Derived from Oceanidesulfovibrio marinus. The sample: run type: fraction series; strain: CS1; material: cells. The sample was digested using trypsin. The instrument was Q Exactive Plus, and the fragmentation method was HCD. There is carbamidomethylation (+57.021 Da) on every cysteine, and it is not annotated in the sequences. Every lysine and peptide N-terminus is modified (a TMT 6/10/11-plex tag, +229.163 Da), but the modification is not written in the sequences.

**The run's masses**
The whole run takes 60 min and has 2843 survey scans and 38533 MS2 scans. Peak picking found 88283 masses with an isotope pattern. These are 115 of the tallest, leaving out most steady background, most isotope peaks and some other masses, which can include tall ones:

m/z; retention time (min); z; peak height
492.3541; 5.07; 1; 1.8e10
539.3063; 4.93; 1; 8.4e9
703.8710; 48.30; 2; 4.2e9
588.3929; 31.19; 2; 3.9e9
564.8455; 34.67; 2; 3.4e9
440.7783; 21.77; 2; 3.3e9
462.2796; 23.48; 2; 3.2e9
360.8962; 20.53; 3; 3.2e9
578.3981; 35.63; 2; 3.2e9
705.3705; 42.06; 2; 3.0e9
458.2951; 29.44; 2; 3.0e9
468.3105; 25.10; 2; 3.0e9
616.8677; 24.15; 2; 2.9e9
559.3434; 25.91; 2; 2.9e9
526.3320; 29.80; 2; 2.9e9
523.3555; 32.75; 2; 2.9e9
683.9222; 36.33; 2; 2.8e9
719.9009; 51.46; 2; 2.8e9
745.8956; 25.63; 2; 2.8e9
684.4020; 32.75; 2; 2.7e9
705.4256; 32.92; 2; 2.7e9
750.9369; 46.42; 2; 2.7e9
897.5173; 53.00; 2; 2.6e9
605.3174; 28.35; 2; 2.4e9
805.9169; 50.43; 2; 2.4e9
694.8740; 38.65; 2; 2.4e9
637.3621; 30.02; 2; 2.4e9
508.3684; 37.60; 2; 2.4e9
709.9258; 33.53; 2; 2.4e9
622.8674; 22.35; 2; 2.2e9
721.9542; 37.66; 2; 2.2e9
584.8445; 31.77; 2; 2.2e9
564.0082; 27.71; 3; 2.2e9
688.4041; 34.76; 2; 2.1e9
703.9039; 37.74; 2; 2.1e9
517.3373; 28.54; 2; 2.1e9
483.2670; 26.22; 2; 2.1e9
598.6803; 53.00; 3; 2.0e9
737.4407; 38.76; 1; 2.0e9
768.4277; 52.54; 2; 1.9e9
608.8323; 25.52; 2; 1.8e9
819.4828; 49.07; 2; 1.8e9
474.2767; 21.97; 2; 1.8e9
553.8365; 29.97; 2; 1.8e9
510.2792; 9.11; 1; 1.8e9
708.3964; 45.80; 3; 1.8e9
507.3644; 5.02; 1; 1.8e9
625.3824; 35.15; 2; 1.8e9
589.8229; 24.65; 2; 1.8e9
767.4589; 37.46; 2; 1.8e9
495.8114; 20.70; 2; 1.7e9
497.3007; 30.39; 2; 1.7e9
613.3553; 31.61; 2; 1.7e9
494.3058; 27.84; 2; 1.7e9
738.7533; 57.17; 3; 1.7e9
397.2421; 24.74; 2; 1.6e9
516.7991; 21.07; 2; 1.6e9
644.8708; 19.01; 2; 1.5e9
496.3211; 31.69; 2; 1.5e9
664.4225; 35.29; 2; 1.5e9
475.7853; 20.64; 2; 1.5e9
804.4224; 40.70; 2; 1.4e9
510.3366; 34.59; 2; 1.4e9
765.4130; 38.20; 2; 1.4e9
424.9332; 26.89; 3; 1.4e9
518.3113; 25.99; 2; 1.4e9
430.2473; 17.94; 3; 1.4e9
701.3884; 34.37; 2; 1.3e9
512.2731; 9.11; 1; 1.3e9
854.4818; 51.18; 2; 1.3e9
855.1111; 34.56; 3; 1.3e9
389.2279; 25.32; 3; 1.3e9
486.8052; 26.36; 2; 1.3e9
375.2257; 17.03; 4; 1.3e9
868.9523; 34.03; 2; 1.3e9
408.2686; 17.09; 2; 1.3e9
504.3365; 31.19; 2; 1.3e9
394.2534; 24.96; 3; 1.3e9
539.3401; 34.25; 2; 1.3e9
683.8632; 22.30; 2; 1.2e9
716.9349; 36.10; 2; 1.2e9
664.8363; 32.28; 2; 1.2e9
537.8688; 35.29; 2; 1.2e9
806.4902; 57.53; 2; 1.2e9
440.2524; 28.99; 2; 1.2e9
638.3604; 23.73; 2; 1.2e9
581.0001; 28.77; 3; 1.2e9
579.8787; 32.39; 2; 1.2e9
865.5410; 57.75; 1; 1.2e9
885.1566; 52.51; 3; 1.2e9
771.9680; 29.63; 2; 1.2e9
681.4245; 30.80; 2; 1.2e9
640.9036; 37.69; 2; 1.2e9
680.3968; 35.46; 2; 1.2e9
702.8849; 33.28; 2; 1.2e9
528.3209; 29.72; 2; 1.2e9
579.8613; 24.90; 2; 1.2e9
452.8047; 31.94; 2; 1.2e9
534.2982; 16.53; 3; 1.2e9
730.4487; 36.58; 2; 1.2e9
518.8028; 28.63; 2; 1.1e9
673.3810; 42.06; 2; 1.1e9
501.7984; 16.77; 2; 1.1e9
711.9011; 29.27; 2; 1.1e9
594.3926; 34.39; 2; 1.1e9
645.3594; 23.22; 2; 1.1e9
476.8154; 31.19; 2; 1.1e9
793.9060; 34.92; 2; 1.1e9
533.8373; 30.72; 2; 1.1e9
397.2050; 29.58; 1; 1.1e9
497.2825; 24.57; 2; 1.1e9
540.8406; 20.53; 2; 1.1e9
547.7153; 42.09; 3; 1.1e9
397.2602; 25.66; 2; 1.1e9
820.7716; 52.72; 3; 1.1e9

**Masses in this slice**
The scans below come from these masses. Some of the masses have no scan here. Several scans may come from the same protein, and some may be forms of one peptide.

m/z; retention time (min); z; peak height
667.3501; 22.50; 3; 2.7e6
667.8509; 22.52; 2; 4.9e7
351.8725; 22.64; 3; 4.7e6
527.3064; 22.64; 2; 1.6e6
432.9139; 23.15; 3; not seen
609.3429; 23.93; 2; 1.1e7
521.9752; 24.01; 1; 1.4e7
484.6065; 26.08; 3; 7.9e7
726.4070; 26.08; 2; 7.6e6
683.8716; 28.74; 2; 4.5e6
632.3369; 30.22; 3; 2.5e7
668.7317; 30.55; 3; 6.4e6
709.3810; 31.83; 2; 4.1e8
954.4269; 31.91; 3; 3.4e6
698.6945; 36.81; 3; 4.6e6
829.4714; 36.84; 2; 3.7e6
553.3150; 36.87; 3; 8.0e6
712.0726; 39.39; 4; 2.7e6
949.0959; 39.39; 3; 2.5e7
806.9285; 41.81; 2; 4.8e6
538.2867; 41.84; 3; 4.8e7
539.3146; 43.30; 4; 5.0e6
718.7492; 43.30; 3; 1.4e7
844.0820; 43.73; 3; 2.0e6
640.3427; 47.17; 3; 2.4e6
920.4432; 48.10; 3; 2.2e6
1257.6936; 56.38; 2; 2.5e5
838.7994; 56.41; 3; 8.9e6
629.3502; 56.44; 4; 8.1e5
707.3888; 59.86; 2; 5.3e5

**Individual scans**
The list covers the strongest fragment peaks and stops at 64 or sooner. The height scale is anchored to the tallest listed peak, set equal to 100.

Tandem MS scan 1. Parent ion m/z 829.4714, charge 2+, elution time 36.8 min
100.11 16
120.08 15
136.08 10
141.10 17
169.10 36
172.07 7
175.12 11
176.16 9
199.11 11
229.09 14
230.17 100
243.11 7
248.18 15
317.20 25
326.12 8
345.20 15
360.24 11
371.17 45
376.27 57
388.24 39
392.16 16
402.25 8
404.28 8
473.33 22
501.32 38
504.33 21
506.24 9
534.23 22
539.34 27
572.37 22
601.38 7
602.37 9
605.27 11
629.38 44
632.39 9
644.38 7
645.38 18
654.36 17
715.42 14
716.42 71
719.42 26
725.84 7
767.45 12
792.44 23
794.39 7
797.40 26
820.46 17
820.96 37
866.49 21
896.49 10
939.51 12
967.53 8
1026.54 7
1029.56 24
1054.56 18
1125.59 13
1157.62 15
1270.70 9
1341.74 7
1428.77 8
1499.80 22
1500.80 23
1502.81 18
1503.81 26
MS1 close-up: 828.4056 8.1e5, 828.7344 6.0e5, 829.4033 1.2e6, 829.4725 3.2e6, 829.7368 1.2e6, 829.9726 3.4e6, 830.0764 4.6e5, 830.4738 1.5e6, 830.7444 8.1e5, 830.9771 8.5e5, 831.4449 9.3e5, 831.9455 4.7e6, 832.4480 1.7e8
Candidate: SALQYFSQQK (99%)
From: Peptidase M48 domain-containing protein (E8L03_04555, A0ABX6ND26)
Ions assigned:
120.08,imm. F
136.08,imm. Y
230.17,tag ion
317.20,b1
360.24,a2
376.27,y1
388.24,b2
473.33,a3
501.32,b3
504.33,y2
601.38,a4
629.38,b4
632.39,y3
719.42,y4
792.44,b5
820.46,p-H2O(2+)
820.96,p-NH3(2+)
866.49,y5
939.51,b6
1026.54,b7
1029.56,y6
1157.62,y7
1270.70,y8
1341.74,y9

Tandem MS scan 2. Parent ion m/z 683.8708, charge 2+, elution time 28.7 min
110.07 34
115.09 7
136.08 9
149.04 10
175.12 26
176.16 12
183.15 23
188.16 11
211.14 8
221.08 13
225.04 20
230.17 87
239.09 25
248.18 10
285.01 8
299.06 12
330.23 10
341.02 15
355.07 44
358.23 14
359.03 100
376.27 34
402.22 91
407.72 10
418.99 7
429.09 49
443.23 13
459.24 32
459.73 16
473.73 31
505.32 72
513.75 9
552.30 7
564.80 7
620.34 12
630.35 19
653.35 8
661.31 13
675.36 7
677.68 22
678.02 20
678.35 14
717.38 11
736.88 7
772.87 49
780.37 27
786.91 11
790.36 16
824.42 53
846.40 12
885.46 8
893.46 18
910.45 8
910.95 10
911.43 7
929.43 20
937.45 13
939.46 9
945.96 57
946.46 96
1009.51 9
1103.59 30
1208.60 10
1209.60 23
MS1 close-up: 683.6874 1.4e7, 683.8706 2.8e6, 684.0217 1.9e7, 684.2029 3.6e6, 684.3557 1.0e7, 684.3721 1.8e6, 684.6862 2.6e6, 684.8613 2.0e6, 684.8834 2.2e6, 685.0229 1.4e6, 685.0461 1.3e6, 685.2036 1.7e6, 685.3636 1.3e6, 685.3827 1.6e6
Candidate: QMVEYAQLR (90%)
From: Cytochrome c-type protein (DQK91_18510, A0A6P1ZDG1)
Ions assigned:
136.08,imm. Y
175.12,y1
230.17,tag ion
330.23,a1
358.23,b1
675.36,p-NH3(2+)
717.38,b4
1009.51,y8

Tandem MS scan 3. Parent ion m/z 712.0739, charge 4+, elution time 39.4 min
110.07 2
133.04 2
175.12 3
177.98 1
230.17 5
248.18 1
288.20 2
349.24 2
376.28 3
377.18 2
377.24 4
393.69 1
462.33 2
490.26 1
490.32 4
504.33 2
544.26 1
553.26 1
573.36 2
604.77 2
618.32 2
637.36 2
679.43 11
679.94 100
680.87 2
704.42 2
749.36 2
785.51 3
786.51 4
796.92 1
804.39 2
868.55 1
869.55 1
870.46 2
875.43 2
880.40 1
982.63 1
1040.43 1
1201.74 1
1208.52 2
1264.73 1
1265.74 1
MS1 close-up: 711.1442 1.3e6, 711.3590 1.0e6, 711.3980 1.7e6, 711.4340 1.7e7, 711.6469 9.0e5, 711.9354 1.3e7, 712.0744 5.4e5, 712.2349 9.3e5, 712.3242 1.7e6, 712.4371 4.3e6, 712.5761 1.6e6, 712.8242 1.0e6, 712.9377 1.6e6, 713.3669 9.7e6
Candidate: SVEDSGAETLATSCPACMMQISDR (90%)
From: Glycolate oxidase iron-sulfur subunit (DQK91_10495, A0A6P1ZFR7)
Ions assigned:
133.04,imm. C(cam)
175.12,y1
230.17,tag ion
377.18,y3
490.26,y4
604.77,y10(2+)
618.32,y5
749.36,y6
804.39,b6
875.43,b7
880.40,y7
1040.43,y8
1208.52,y10

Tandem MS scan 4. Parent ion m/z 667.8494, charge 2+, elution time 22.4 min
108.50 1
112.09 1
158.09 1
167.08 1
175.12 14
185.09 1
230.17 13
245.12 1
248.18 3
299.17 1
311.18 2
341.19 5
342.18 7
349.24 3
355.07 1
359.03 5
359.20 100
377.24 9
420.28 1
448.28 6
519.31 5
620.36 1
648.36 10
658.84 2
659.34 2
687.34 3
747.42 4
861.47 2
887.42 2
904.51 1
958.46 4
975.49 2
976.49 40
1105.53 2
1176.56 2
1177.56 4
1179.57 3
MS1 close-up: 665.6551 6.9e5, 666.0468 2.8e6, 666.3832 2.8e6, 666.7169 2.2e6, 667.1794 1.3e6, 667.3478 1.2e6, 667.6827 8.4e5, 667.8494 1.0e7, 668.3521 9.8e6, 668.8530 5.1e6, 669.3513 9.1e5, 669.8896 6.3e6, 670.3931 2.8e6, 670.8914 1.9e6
Candidate: FAAEVNDPSR (99%)
From: MBL fold metallo-hydrolase (DQK91_14995, A0A6P1ZEC7)
Ions assigned:
112.09,imm. R-NH3
158.09,y1-NH3
167.08,internal-PS-H2O
175.12,y1
185.09,internal-PS
230.17,tag ion
245.12,y2-NH3
341.19,y3-H2O
342.18,y3-NH3
349.24,a1
359.20,y3
377.24,b1
420.28,a2
448.28,b2
519.31,b3
620.36,a4
648.36,b4
658.84,p-H2O(2+)
659.34,p-NH3(2+)
687.34,y6
747.42,b5
861.47,b6
887.42,y8
958.46,y9
976.49,b7

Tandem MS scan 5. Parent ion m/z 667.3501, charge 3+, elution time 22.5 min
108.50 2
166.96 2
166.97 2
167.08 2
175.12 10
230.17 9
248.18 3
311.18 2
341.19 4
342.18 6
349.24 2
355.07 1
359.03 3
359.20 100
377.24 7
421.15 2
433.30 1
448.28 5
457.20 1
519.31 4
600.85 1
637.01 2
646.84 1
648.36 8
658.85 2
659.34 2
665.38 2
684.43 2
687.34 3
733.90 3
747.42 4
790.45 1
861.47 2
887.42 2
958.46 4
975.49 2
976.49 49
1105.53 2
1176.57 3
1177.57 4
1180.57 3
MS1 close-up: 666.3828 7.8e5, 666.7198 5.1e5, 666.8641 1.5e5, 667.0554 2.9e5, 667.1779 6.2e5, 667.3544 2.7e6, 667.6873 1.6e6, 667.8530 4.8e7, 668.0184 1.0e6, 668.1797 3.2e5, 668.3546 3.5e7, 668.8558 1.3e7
Relative to scan 4, the neutral mass is about 665.34 Da heavier. The peaks in common include scan 4's b1, b2, b3, b4, b5, b6 and b7.
Candidate: FAAEVNDPSRLFLYE (99%)
From: MBL fold metallo-hydrolase (DQK91_14995, A0A6P1ZEC7)
Ions assigned:
230.17,tag ion
341.19,internal-PSR
349.24,a1
377.24,b1
448.28,b2
519.31,b3
648.36,b4
658.85,b10(2+)
747.42,b5
861.47,b6
976.49,b7

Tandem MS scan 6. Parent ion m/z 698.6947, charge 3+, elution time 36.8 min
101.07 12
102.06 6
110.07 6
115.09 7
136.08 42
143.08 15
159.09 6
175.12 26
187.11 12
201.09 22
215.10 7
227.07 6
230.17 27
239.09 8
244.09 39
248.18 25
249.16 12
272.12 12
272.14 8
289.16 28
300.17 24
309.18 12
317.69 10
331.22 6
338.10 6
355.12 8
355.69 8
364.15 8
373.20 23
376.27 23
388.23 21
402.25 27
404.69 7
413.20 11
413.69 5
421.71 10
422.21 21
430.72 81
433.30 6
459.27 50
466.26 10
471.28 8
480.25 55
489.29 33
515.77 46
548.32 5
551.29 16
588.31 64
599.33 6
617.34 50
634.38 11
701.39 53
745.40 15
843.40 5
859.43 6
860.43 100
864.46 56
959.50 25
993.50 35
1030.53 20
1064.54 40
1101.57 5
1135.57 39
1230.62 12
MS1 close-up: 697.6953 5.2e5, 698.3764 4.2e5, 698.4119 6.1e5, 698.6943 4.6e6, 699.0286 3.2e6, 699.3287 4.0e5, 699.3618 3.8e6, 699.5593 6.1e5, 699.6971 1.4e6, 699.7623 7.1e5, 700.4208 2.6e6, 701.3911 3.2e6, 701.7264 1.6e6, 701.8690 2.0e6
Candidate: no peptide assigned

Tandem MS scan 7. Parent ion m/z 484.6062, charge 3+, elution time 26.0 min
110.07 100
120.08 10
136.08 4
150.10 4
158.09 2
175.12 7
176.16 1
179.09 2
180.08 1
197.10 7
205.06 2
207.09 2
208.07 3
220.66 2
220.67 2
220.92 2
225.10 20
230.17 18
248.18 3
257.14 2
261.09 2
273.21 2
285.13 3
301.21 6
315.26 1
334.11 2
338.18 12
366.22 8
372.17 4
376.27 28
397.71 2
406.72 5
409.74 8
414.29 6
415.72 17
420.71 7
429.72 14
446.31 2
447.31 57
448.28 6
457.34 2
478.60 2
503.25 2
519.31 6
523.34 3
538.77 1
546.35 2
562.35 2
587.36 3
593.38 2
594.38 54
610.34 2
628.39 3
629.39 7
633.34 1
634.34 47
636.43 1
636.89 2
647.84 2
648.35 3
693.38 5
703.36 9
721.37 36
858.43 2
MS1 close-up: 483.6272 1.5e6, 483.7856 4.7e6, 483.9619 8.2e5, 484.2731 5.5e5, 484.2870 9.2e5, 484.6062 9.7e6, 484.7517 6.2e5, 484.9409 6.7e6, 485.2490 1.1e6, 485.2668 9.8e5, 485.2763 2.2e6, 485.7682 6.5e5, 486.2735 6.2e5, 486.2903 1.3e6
Candidate: AFADSHFAK (99%)
From: MBL fold metallo-hydrolase (DQK91_14995, A0A6P1ZEC7)
Ions assigned:
110.07,imm. H
120.08,imm. F
197.10,internal-SH-CO
207.09,internal-SH-H2O
225.10,internal-SH
230.17,tag ion
257.14,internal-HF-CO
273.21,a1
285.13,internal-HF
301.21,b1
366.22,y4(2+)
372.17,internal-SHF
376.27,y1
409.74,y5(2+)
420.71,b6-H2O(2+)
429.72,b6(2+)
447.31,y2
448.28,b2
478.60,p-H2O(3+)
503.25,b7(2+)
519.31,b3
538.77,b8(2+)
594.38,y3
634.34,b4
693.38,a5
703.36,b5-H2O
721.37,b5
858.43,b6

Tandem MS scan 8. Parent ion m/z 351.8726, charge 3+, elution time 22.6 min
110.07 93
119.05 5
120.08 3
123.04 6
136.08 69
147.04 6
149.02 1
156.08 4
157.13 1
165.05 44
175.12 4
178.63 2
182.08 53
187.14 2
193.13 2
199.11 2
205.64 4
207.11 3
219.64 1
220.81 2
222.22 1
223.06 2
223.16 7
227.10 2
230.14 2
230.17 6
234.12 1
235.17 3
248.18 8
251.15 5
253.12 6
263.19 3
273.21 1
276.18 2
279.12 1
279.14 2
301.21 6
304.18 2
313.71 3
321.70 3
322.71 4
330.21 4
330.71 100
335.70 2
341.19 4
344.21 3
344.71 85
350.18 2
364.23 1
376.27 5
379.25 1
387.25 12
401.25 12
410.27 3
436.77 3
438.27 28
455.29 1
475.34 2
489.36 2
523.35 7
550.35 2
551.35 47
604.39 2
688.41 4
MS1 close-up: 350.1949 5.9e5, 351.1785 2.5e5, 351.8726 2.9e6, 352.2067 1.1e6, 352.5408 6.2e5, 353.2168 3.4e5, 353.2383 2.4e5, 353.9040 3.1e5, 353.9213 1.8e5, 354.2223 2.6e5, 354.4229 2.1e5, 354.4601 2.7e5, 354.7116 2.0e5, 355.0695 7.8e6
Candidate: AHLHLAY (95%)
From: Peptidase M48 domain-containing protein (E8L03_04555, A0ABX6ND26)
Ions assigned:
110.07,imm. H
136.08,imm. Y
182.08,y1
219.64,b2(2+)
223.16,internal-HL-CO
230.17,tag ion
251.15,internal-HL
253.12,y2
273.21,a1
276.18,b3(2+)
301.21,b1
335.70,b4-H2O(2+)
344.71,b4(2+)
364.23,internal-LHL
401.25,b5(2+)
410.27,a2
436.77,b6(2+)
438.27,b2
523.35,a3
551.35,b3
688.41,b4

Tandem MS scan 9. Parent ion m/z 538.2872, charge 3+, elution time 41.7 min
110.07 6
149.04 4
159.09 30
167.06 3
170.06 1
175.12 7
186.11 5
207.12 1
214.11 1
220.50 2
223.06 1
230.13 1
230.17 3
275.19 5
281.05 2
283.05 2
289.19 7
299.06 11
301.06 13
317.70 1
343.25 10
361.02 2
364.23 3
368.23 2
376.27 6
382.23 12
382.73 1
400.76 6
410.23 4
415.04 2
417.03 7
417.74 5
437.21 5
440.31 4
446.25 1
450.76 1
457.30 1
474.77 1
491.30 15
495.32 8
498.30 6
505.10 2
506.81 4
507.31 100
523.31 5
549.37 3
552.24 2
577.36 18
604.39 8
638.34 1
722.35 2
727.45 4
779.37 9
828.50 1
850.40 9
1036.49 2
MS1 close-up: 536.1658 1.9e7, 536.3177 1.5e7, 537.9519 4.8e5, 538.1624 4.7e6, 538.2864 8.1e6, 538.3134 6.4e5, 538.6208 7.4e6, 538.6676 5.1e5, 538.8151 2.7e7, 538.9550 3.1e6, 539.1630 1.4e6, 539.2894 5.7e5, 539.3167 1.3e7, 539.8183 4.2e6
Candidate: LPHWAGGIDFDR (99%)
From: MBL fold metallo-hydrolase (DQK91_14995, A0A6P1ZEC7)
Ions assigned:
110.07,imm. H
159.09,imm. W
175.12,y1
230.17,tag ion
289.19,b3(2+)
343.25,b1
417.74,b5(2+)
437.21,y3
440.31,b2
446.25,b6(2+)
474.77,b7(2+)
549.37,a3
552.24,y4
577.36,b3
722.35,y6
779.37,y7
850.40,y8
1036.49,y9

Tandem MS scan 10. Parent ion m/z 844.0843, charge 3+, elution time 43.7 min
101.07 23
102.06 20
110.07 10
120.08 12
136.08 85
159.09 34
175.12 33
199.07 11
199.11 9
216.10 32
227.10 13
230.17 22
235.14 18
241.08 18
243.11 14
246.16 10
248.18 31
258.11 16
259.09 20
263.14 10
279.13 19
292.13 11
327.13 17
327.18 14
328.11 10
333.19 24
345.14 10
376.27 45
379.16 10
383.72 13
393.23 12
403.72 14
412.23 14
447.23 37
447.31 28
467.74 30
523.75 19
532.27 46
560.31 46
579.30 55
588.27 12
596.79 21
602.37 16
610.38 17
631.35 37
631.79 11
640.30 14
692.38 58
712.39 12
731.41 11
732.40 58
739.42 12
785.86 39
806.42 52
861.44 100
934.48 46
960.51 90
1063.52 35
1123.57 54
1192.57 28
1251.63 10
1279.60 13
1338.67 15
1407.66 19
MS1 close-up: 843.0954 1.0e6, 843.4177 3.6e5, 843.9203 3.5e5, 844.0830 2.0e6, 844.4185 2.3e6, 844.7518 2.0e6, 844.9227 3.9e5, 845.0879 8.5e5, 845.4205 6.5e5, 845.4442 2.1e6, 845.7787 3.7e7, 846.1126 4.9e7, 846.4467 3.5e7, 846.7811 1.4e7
Candidate: YGELNQEESQYVETALNSAR (99%)
From: histidine kinase (E8L03_20330, A0ABX6NKB4)
Ions assigned:
101.07,imm. Q
102.06,imm. E
136.08,imm. Y
175.12,y1
216.10,internal-SQ
230.17,tag ion
235.14,internal-YV-CO
241.08,internal-EE-H2O
243.11,internal-NQ
246.16,y2
258.11,internal-QE
259.09,internal-EE
263.14,internal-YV
292.13,internal-QY
327.13,internal-ESQ-H2O
333.19,y3
345.14,internal-ESQ
379.16,internal-SQY
393.23,b1
447.23,y4
560.31,y5
579.30,b3
631.35,y6
692.38,b4
732.40,y7
806.42,b5
861.44,y8
934.48,b6
960.51,y9
1063.52,b7
1123.57,y10
1192.57,b8
1251.63,y11
1279.60,b9
1338.67,y12
1407.66,b10

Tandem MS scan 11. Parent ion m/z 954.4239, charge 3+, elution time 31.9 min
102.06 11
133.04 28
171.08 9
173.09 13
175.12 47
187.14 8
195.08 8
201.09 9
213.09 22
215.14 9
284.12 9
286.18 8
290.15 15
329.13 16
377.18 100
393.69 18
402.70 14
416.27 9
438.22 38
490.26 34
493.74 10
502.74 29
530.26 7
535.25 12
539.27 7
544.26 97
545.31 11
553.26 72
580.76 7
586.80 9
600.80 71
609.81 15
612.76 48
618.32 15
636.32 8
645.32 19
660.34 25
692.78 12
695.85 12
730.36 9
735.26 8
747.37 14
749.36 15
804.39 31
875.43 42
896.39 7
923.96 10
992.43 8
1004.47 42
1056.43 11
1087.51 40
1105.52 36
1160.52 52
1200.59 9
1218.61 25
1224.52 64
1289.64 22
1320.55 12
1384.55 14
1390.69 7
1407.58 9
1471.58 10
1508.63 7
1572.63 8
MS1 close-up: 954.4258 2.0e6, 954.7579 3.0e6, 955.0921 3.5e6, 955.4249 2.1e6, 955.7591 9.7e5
Compared with scan 3, the neutral mass is about 15.98 Da heavier. The peaks in common include that scan's b6, b7, y1, y3, y4, y5 and y6. Shifted by that mass, divided by the ion's charge: that scan's y7 to 896.39, y8 to 1056.43, y10 to 1224.52, y10(2+) to 612.76.
Candidate: SVEDSGAETLATSCPACM(ox)MQISDR (95%)
From: Glycolate oxidase iron-sulfur subunit (DQK91_10495, A0A6P1ZFR7)
Ions assigned:
102.06,imm. E
133.04,imm. C(cam)
173.09,internal-AT
175.12,y1
187.14,internal-TL-CO
201.09,internal-AE
215.14,internal-TL
286.18,internal-TLA
290.15,y2
329.13,internal-CPA
377.18,y3
416.27,b2
490.26,y4
545.31,b3
580.76,y10-CH4SO(2+)
612.76,y10(2+)
618.32,y5
660.34,b4
692.78,y11(2+)
735.26,internal-PACM(ox)MQ
747.37,b5
749.36,y6
804.39,b6
875.43,b7
896.39,y7
992.43,y8-CH4SO
1004.47,b8
1056.43,y8
1087.51,b9-H2O
1105.52,b9
1160.52,y10-CH4SO
1200.59,b10-H2O
1218.61,b10
1224.52,y10
1289.64,b11
1320.55,y11-CH4SO
1384.55,y11
1390.69,b12
1407.58,y12-CH4SO
1471.58,y12
1508.63,y13-CH4SO
1572.63,y13

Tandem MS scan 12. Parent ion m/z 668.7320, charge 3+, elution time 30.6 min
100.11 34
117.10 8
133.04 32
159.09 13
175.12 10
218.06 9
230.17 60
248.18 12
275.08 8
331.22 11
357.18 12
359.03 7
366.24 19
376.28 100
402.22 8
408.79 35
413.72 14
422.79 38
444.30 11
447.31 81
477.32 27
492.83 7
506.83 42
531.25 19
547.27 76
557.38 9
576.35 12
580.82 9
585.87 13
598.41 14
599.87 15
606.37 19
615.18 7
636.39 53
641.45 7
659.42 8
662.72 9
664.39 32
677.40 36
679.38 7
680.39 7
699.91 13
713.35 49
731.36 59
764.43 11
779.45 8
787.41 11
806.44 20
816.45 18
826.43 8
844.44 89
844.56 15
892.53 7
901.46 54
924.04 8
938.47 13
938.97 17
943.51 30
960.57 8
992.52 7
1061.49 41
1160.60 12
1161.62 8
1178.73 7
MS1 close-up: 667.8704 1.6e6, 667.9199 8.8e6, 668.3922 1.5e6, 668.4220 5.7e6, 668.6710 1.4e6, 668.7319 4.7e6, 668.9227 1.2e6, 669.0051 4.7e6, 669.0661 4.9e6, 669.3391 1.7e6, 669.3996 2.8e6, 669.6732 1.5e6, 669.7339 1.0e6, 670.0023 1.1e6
Candidate: KGSIPAWEAETK (99%)
From: 23S rRNA (Uracil(1939)-C(5))-methyltransferase RlmD (rlmD, A0ABX6NH68)
Ions assigned:
159.09,imm. W
230.17,tag ion
366.24,b3(2+)
376.28,y1
422.79,b4(2+)
477.32,y2
506.83,b6(2+)
580.82,y8(2+)
599.87,b7(2+)
606.37,y3
662.72,p-H2O(3+)
664.39,b8(2+)
677.40,y4
699.91,b9(2+)
764.43,b10(2+)
806.44,y5
844.56,b4
992.52,y6
1160.60,y8

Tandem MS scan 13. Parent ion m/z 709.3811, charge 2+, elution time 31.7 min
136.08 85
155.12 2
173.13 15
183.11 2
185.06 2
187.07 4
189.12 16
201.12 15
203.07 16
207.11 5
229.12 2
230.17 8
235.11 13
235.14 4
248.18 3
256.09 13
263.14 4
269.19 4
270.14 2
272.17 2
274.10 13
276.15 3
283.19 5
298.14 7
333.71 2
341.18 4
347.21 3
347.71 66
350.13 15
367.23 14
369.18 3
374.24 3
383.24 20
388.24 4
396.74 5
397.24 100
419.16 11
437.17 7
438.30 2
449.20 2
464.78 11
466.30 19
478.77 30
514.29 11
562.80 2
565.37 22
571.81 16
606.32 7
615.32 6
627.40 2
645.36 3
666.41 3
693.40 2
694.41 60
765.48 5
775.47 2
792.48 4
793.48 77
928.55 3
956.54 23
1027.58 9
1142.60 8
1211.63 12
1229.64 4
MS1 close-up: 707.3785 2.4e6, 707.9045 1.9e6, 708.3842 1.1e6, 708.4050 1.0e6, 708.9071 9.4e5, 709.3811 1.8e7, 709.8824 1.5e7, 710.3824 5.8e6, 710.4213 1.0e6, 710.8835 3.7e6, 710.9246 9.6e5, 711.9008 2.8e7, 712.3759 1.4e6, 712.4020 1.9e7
Candidate: HVVEVYADSLG (99%)
From: Glycolate oxidase iron-sulfur subunit (DQK91_10495, A0A6P1ZFR7)
Ions assigned:
136.08,imm. Y
173.13,internal-SL-CO
183.11,internal-SL-H2O
185.06,internal-DS-H2O
187.07,internal-AD
189.12,y2
201.12,internal-SL
203.07,internal-DS
207.11,internal-YA-CO
229.12,internal-VE
230.17,tag ion
235.11,internal-YA
235.14,internal-VY-CO
256.09,internal-ADS-H2O
263.14,internal-VY
274.10,internal-ADS
276.15,y3
350.13,internal-YAD
367.23,b1
388.24,b5-H2O(2+)
397.24,b5(2+)
437.17,internal-YADS
438.30,a2
449.20,internal-VYAD
466.30,b2
478.77,b6(2+)
514.29,b7(2+)
562.80,b8-H2O(2+)
565.37,b3
571.81,b8(2+)
606.32,b9-H2O(2+)
615.32,b9(2+)
666.41,a4
694.41,b4
765.48,a5
775.47,b5-H2O
793.48,b5
928.55,a6
956.54,b6
1027.58,b7
1142.60,b8
1211.63,b9-H2O
1229.64,b9

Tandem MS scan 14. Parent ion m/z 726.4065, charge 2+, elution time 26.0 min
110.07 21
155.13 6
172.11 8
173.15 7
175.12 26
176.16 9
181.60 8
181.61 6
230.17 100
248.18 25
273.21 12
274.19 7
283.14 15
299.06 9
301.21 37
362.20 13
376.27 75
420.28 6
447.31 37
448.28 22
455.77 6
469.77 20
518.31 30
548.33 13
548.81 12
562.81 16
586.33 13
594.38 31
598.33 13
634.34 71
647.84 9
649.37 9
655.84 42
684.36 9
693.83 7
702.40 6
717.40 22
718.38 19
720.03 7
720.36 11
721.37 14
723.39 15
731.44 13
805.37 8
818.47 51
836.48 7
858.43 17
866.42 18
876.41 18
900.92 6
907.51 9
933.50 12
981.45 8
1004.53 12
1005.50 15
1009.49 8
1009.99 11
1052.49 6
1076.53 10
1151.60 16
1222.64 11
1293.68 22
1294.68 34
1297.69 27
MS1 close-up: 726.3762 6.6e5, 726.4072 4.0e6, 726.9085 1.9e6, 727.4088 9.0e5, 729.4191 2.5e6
The same neutral mass as scan 7, in a different charge state and at about the same time. Recurring here: scan 7's b1, b2, b4, b5, b6, y1, y2 and y3.
Candidate: AFADSHFAK (99%)
From: MBL fold metallo-hydrolase (DQK91_14995, A0A6P1ZEC7)
Ions assigned:
110.07,imm. H
230.17,tag ion
273.21,a1
301.21,b1
376.27,y1
420.28,a2
447.31,y2
448.28,b2
594.38,y3
634.34,b4
717.40,p-H2O(2+)
721.37,b5
731.44,y4
818.47,y5
858.43,b6
933.50,y6
1004.53,y7
1005.50,b7
1076.53,b8
1151.60,y8

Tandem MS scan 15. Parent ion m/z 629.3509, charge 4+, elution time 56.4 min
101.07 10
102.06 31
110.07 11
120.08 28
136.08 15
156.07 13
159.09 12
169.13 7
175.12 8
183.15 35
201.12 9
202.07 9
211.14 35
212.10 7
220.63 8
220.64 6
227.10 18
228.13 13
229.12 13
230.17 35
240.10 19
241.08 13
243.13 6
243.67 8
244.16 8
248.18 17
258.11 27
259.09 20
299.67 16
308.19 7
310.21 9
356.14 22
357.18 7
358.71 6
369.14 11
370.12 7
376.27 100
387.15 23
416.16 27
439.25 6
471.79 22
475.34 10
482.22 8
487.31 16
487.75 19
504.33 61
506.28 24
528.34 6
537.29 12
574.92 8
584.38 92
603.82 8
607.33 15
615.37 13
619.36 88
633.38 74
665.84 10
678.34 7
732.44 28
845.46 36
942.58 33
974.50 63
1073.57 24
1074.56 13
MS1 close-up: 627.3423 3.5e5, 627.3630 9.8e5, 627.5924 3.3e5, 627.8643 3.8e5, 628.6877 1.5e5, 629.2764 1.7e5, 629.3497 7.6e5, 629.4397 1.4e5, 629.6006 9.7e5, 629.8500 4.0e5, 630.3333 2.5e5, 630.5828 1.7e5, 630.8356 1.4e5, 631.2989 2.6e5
Candidate: FELPEEVQEELPLVEQK (99%)
From: histidine kinase (E8L03_20330, A0ABX6NKB4)
Ions assigned:
101.07,imm. Q
102.06,imm. E
120.08,imm. F
183.15,internal-LP-CO
201.12,internal-EV-CO
211.14,internal-LP
227.10,internal-PE
228.13,internal-VQ
229.12,internal-EV
230.17,tag ion
240.10,internal-QE-H2O
241.08,internal-EE-H2O
243.13,internal-EL
244.16,y2-NH3(2+)
258.11,internal-QE
259.09,internal-EE
308.19,y3-H2O(2+)
310.21,internal-PLV
356.14,internal-PEE
357.18,internal-EVQ
369.14,internal-QEE-H2O
376.27,y1
387.15,internal-QEE
439.25,internal-PLVE
471.79,y6(2+)
487.31,y2-NH3
504.33,y2
506.28,b2
528.34,y7(2+)
615.37,y3-H2O
619.36,b3
633.38,y3
732.44,y4
845.46,b5
942.58,y6
974.50,b6
1073.57,b7

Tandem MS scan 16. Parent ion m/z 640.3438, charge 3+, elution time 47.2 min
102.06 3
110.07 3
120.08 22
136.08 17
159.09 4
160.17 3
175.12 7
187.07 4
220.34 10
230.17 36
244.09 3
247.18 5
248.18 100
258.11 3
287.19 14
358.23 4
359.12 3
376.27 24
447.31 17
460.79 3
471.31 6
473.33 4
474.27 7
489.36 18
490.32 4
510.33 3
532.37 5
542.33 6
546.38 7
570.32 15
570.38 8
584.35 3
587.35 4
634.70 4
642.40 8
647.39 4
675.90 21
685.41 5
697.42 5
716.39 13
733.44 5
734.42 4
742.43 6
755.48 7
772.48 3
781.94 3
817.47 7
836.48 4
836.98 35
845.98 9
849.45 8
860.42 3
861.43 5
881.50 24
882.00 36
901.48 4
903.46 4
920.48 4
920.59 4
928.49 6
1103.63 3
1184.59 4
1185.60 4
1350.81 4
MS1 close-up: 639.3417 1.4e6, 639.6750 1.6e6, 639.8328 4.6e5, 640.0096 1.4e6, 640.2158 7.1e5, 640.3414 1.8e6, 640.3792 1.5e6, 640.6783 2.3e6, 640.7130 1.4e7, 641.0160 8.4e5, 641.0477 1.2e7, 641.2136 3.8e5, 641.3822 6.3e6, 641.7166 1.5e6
Candidate: QIVDGADAADFIALDR (99%)
From: Phosphoenolpyruvate synthase (E8L03_12115, A0ABX6NG78)
Ions assigned:
120.08,imm. F
175.12,y1
230.17,tag ion
358.23,b1
471.31,b2
474.27,y4
570.32,y5-NH3
570.38,b3
587.35,y5
685.41,b4
734.42,y6
742.43,b5
849.45,y7
903.46,y8-NH3
920.48,y8
928.49,b7
1185.60,b10

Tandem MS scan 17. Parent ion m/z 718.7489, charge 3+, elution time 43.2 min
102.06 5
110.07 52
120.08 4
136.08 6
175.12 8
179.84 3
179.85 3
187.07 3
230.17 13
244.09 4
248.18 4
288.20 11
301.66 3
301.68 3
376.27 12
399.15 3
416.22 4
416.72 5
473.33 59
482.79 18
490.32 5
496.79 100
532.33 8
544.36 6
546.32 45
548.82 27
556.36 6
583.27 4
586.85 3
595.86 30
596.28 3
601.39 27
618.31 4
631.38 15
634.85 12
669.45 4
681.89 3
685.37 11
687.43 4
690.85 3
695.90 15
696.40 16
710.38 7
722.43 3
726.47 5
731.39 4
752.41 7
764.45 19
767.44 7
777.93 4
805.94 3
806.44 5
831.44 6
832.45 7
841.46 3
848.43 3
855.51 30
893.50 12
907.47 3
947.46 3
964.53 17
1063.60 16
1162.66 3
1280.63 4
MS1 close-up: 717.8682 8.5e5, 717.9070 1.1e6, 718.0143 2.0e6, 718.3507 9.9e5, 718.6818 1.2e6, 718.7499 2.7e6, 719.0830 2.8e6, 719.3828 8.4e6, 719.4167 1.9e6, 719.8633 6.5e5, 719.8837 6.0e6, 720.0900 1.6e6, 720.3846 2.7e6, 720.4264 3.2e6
Candidate: AAIALGEHVVAEYGAPK (99%)
From: 23S rRNA (Uracil(1939)-C(5))-methyltransferase RlmD (rlmD, A0ABX6NH68)
Ions assigned:
102.06,imm. E
110.07,imm. H
136.08,imm. Y
187.07,internal-GE
230.17,tag ion
376.27,y1
473.33,y2
496.79,b8(2+)
544.36,y3
546.32,b9(2+)
556.36,b4
586.85,b10-H2O(2+)
595.86,b10(2+)
601.39,y4
631.38,b11(2+)
669.45,b5
695.90,b12(2+)
696.40,b12(2+) 13C
726.47,b6
764.45,y5
805.94,b14(2+)
806.44,b14(2+) 13C
841.46,b15(2+)
855.51,b7
893.50,y6
964.53,y7
1063.60,y8
1162.66,y9

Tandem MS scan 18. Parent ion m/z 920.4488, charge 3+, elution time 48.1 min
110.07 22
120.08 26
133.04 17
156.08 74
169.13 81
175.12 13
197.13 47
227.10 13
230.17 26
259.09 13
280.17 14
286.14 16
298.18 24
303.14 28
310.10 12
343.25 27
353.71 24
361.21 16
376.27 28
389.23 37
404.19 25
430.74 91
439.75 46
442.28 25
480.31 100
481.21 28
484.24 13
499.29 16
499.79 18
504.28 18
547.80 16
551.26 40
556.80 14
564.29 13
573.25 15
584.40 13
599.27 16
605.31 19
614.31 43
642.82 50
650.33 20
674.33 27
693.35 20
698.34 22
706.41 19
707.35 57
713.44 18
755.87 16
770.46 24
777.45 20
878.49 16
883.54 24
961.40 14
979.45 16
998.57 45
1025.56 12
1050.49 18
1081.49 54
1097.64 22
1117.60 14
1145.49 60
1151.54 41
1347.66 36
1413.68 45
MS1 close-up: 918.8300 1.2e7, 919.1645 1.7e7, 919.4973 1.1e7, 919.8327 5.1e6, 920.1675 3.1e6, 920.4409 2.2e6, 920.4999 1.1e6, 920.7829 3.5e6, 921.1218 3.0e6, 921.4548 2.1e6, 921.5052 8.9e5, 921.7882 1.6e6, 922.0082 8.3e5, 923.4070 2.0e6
Candidate: IAGLEGIDVEECVPSPESM(ox)YYR (90%)
From: 23S rRNA (Uracil(1939)-C(5))-methyltransferase RlmD (rlmD, A0ABX6NH68)
Ions assigned:
133.04,imm. C(cam)
175.12,y1
230.17,tag ion
343.25,b1
481.21,y7(2+)
573.25,y9(2+)
584.40,b4
713.44,b5
770.46,b6
883.54,b7
961.40,y7
998.57,b8
1081.49,y9-CH4SO
1097.64,b9
1145.49,y9

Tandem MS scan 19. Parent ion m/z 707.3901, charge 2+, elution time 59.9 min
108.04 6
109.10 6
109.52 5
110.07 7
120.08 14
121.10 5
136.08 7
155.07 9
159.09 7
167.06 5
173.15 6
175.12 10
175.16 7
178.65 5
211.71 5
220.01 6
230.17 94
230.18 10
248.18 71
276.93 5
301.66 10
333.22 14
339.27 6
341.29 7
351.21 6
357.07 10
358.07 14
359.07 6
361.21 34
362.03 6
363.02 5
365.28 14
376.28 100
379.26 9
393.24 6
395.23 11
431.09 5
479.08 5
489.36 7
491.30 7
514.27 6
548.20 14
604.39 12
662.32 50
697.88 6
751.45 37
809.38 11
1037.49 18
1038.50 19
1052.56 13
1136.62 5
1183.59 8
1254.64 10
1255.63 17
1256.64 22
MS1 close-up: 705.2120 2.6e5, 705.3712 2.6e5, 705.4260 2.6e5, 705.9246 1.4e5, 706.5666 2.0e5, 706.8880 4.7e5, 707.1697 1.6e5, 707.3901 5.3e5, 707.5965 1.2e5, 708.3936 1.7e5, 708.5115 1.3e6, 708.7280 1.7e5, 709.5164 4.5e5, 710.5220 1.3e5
Candidate: none found
Part of the spectrum fits: MWDFLDK, charge 2, m/z 706.89; its peaks: y1 376.28, y2 491.30, y3 604.39, b3 662.32, y4 751.45, b4 809.38, b6 1037.49, y6 1052.56

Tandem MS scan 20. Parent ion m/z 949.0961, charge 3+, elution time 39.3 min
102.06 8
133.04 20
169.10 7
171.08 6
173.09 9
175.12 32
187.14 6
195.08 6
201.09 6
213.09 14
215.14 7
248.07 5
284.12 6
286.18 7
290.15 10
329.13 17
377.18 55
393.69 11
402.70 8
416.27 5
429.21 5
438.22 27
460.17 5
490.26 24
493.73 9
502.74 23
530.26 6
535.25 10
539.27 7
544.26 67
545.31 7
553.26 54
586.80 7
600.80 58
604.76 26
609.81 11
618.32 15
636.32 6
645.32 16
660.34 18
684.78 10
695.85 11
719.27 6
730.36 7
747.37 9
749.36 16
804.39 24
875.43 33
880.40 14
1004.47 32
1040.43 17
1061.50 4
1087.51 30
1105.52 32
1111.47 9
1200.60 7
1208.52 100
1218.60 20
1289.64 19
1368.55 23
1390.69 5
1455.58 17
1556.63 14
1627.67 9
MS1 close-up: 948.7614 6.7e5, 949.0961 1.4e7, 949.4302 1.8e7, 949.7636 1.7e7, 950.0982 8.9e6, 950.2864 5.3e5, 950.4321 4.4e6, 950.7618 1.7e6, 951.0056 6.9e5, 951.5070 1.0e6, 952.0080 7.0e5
Same neutral mass as scan 3, at another charge and at about the same time. The peaks in common include that scan's y3, y4, y5, y6, y7, y8, y10 and y10(2+).
Candidate: SVEDSGAETLATSCPACMMQISDR (99%)
From: Glycolate oxidase iron-sulfur subunit (DQK91_10495, A0A6P1ZFR7)
Ions assigned:
102.06,imm. E
133.04,imm. C(cam)
169.10,internal-PA
173.09,internal-AT
175.12,y1
187.14,internal-TL-CO
201.09,internal-AE
215.14,internal-TL
248.07,internal-SC
286.18,internal-TLA
290.15,y2
329.13,internal-CPA
377.18,y3
416.27,b2
460.17,internal-PACM
490.26,y4
545.31,b3
604.76,y10(2+)
618.32,y5
660.34,b4
684.78,y11(2+)
719.27,internal-PACMMQ
747.37,b5
749.36,y6
804.39,b6
875.43,b7
880.40,y7
1004.47,b8
1040.43,y8
1087.51,b9-H2O
1105.52,b9
1111.47,y9
1200.60,b10-H2O
1208.52,y10
1218.60,b10
1289.64,b11
1368.55,y11
1390.69,b12
1455.58,y12
1556.63,y13
1627.67,y14

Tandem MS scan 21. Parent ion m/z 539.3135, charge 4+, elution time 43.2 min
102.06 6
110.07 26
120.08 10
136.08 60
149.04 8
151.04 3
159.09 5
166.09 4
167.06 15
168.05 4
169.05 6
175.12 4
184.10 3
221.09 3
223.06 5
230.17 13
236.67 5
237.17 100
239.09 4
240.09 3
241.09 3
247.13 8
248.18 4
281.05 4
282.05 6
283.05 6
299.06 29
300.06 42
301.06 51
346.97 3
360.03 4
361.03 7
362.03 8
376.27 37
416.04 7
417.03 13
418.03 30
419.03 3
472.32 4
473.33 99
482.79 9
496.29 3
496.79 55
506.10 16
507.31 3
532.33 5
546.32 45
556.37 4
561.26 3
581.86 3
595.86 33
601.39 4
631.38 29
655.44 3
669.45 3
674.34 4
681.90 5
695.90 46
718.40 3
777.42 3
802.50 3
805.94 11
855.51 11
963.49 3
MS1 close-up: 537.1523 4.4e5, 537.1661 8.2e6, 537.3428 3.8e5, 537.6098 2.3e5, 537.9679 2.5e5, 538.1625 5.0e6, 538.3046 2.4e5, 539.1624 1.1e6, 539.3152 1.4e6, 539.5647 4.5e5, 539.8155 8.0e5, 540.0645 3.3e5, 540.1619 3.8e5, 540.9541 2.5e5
Same neutral mass as scan 17, in a different charge state and at about the same time. The peaks in common include that scan's b9(2+), b10(2+), b11(2+), b12(2+), b14(2+), y1, y2 and y4.
Candidate: AAIALGEHVVAEYGAPK (99%)
From: 23S rRNA (Uracil(1939)-C(5))-methyltransferase RlmD (rlmD, A0ABX6NH68)
Ions assigned:
102.06,imm. E
110.07,imm. H
136.08,imm. Y
221.09,internal-YG
230.17,tag ion
237.17,y2(2+)
376.27,y1
473.33,y2
496.79,b8(2+)
546.32,b9(2+)
556.37,b4
595.86,b10(2+)
601.39,y4
631.38,b11(2+)
669.45,b5
695.90,b12(2+)
777.42,b13(2+)
805.94,b14(2+)
855.51,b7
Likely interfering peptide: LLQAFHLEAGER, charge 3, m/z 538.31; its peaks: y1 175.12, y5 561.26, b4 655.44, y6 674.34, b5 802.50

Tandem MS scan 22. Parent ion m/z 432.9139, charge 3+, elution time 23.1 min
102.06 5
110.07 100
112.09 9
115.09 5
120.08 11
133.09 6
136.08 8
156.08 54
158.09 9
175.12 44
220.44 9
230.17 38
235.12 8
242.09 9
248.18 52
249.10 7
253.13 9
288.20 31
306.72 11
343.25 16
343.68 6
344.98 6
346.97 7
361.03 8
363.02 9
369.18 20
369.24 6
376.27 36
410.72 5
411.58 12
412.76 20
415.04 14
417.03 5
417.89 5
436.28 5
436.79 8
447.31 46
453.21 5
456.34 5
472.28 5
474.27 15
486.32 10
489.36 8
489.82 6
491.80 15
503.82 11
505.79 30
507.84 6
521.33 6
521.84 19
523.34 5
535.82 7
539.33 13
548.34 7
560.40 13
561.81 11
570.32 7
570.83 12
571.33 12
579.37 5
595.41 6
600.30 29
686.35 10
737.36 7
Candidate: no confident match

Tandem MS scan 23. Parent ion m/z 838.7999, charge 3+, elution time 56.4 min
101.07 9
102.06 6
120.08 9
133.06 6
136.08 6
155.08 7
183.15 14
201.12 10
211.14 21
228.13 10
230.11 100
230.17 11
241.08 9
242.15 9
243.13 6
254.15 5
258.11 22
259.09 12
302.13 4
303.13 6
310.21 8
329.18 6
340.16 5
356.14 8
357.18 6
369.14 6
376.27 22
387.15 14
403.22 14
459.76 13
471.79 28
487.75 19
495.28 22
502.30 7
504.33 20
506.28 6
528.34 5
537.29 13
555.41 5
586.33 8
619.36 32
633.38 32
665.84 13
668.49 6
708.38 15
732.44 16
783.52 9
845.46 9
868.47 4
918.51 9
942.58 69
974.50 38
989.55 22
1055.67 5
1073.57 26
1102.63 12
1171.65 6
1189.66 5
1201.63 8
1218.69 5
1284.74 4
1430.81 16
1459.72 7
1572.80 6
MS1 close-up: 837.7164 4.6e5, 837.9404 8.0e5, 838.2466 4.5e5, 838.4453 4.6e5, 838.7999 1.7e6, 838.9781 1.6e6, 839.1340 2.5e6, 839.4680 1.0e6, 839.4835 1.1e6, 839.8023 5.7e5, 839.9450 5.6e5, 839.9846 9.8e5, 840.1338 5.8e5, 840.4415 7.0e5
Same neutral mass as scan 15, at another charge and at about the same time. Recurring here: scan 15's b7, y1, y2, y3, y4, y6, y6(2+) and y7(2+).
Candidate: FELPEEVQEELPLVEQK (99%)
From: histidine kinase (E8L03_20330, A0ABX6NKB4)
Ions assigned:
101.07,imm. Q
102.06,imm. E
120.08,imm. F
230.17,tag ion
310.21,internal-PLV
356.14,internal-PEE
357.18,internal-EVQ
369.14,internal-QEE-H2O
376.27,y1
387.15,internal-QEE
471.79,y6(2+)
504.33,y2
506.28,b2
528.34,y7(2+)
619.36,b3
633.38,y3
732.44,y4
845.46,b5
942.58,y6
974.50,b6
1055.67,y7
1073.57,b7
1201.63,b8
1459.72,b10
1572.80,b11

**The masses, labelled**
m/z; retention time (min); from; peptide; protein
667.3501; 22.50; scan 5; FAAEVNDPSRLFLYE; MBL fold metallo-hydrolase (A0A6P1ZEC7)
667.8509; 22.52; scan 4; FAAEVNDPSR; MBL fold metallo-hydrolase (A0A6P1ZEC7)
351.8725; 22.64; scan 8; AHLHLAY; Peptidase M48 domain-containing protein (A0ABX6ND26)
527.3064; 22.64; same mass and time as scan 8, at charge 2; AHLHLAY; Peptidase M48 domain-containing protein (A0ABX6ND26)
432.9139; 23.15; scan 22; not assigned; -
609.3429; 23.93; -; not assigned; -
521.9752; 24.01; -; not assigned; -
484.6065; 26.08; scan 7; AFADSHFAK; MBL fold metallo-hydrolase (A0A6P1ZEC7)
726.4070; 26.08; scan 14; AFADSHFAK; MBL fold metallo-hydrolase (A0A6P1ZEC7)
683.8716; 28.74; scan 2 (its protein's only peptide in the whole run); QMVEYAQLR; Cytochrome c-type protein (A0A6P1ZDG1) (rests on one peptide)
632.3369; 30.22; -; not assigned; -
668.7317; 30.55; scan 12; KGSIPAWEAETK; rlmD
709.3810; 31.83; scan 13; HVVEVYADSLG; Glycolate oxidase iron-sulfur subunit (A0A6P1ZFR7)
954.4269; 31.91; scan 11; SVEDSGAETLATSCPACM(ox)MQISDR; Glycolate oxidase iron-sulfur subunit (A0A6P1ZFR7)
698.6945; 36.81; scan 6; not assigned; -
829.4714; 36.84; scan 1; SALQYFSQQK; Peptidase M48 domain-containing protein (A0ABX6ND26)
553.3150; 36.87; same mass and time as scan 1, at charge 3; SALQYFSQQK; Peptidase M48 domain-containing protein (A0ABX6ND26)
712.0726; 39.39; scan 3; SVEDSGAETLATSCPACMMQISDR; Glycolate oxidase iron-sulfur subunit (A0A6P1ZFR7)
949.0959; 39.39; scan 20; SVEDSGAETLATSCPACMMQISDR; Glycolate oxidase iron-sulfur subunit (A0A6P1ZFR7)
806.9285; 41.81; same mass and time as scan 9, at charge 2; LPHWAGGIDFDR; MBL fold metallo-hydrolase (A0A6P1ZEC7)
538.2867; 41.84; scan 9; LPHWAGGIDFDR; MBL fold metallo-hydrolase (A0A6P1ZEC7)
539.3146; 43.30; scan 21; AAIALGEHVVAEYGAPK; rlmD
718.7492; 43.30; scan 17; AAIALGEHVVAEYGAPK; rlmD
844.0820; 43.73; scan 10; YGELNQEESQYVETALNSAR; histidine kinase (A0ABX6NKB4)
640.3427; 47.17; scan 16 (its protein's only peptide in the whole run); QIVDGADAADFIALDR; Phosphoenolpyruvate synthase (A0ABX6NG78) (rests on one peptide)
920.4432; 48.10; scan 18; IAGLEGIDVEECVPSPESM(ox)YYR; rlmD
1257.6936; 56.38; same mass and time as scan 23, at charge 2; FELPEEVQEELPLVEQK; histidine kinase (A0ABX6NKB4)
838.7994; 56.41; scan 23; FELPEEVQEELPLVEQK; histidine kinase (A0ABX6NKB4)
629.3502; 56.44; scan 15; FELPEEVQEELPLVEQK; histidine kinase (A0ABX6NKB4)
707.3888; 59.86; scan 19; not assigned; -

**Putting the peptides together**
- Scans 1 and 8: 2 peptides of Peptidase M48 domain-containing protein (E8L03_04555, A0ABX6ND26). These scans cover residues 286-295 and 421-427 of its 473 residues.
- Scans 3, 11, 13 and 20: 2 peptides of Glycolate oxidase iron-sulfur subunit (DQK91_10495, A0A6P1ZFR7). These scans cover residues 382-405 and 417-427 of its 427 residues.
- Scans 4, 5, 7, 9 and 14: 4 peptides of MBL fold metallo-hydrolase (DQK91_14995, A0A6P1ZEC7). These scans cover residues 156-164, 187-198 and 220-234 of its 244 residues.
- Scans 10, 15 and 23: 2 peptides of histidine kinase (E8L03_20330, A0ABX6NKB4). These scans cover residues 452-471 and 659-675 of its 804 residues.
- Scans 12, 17, 18 and 21: 3 peptides of 23S rRNA (Uracil(1939)-C(5))-methyltransferase RlmD (rlmD, A0ABX6NH68). These scans cover residues 116-137, 190-201 and 260-276 of its 472 residues.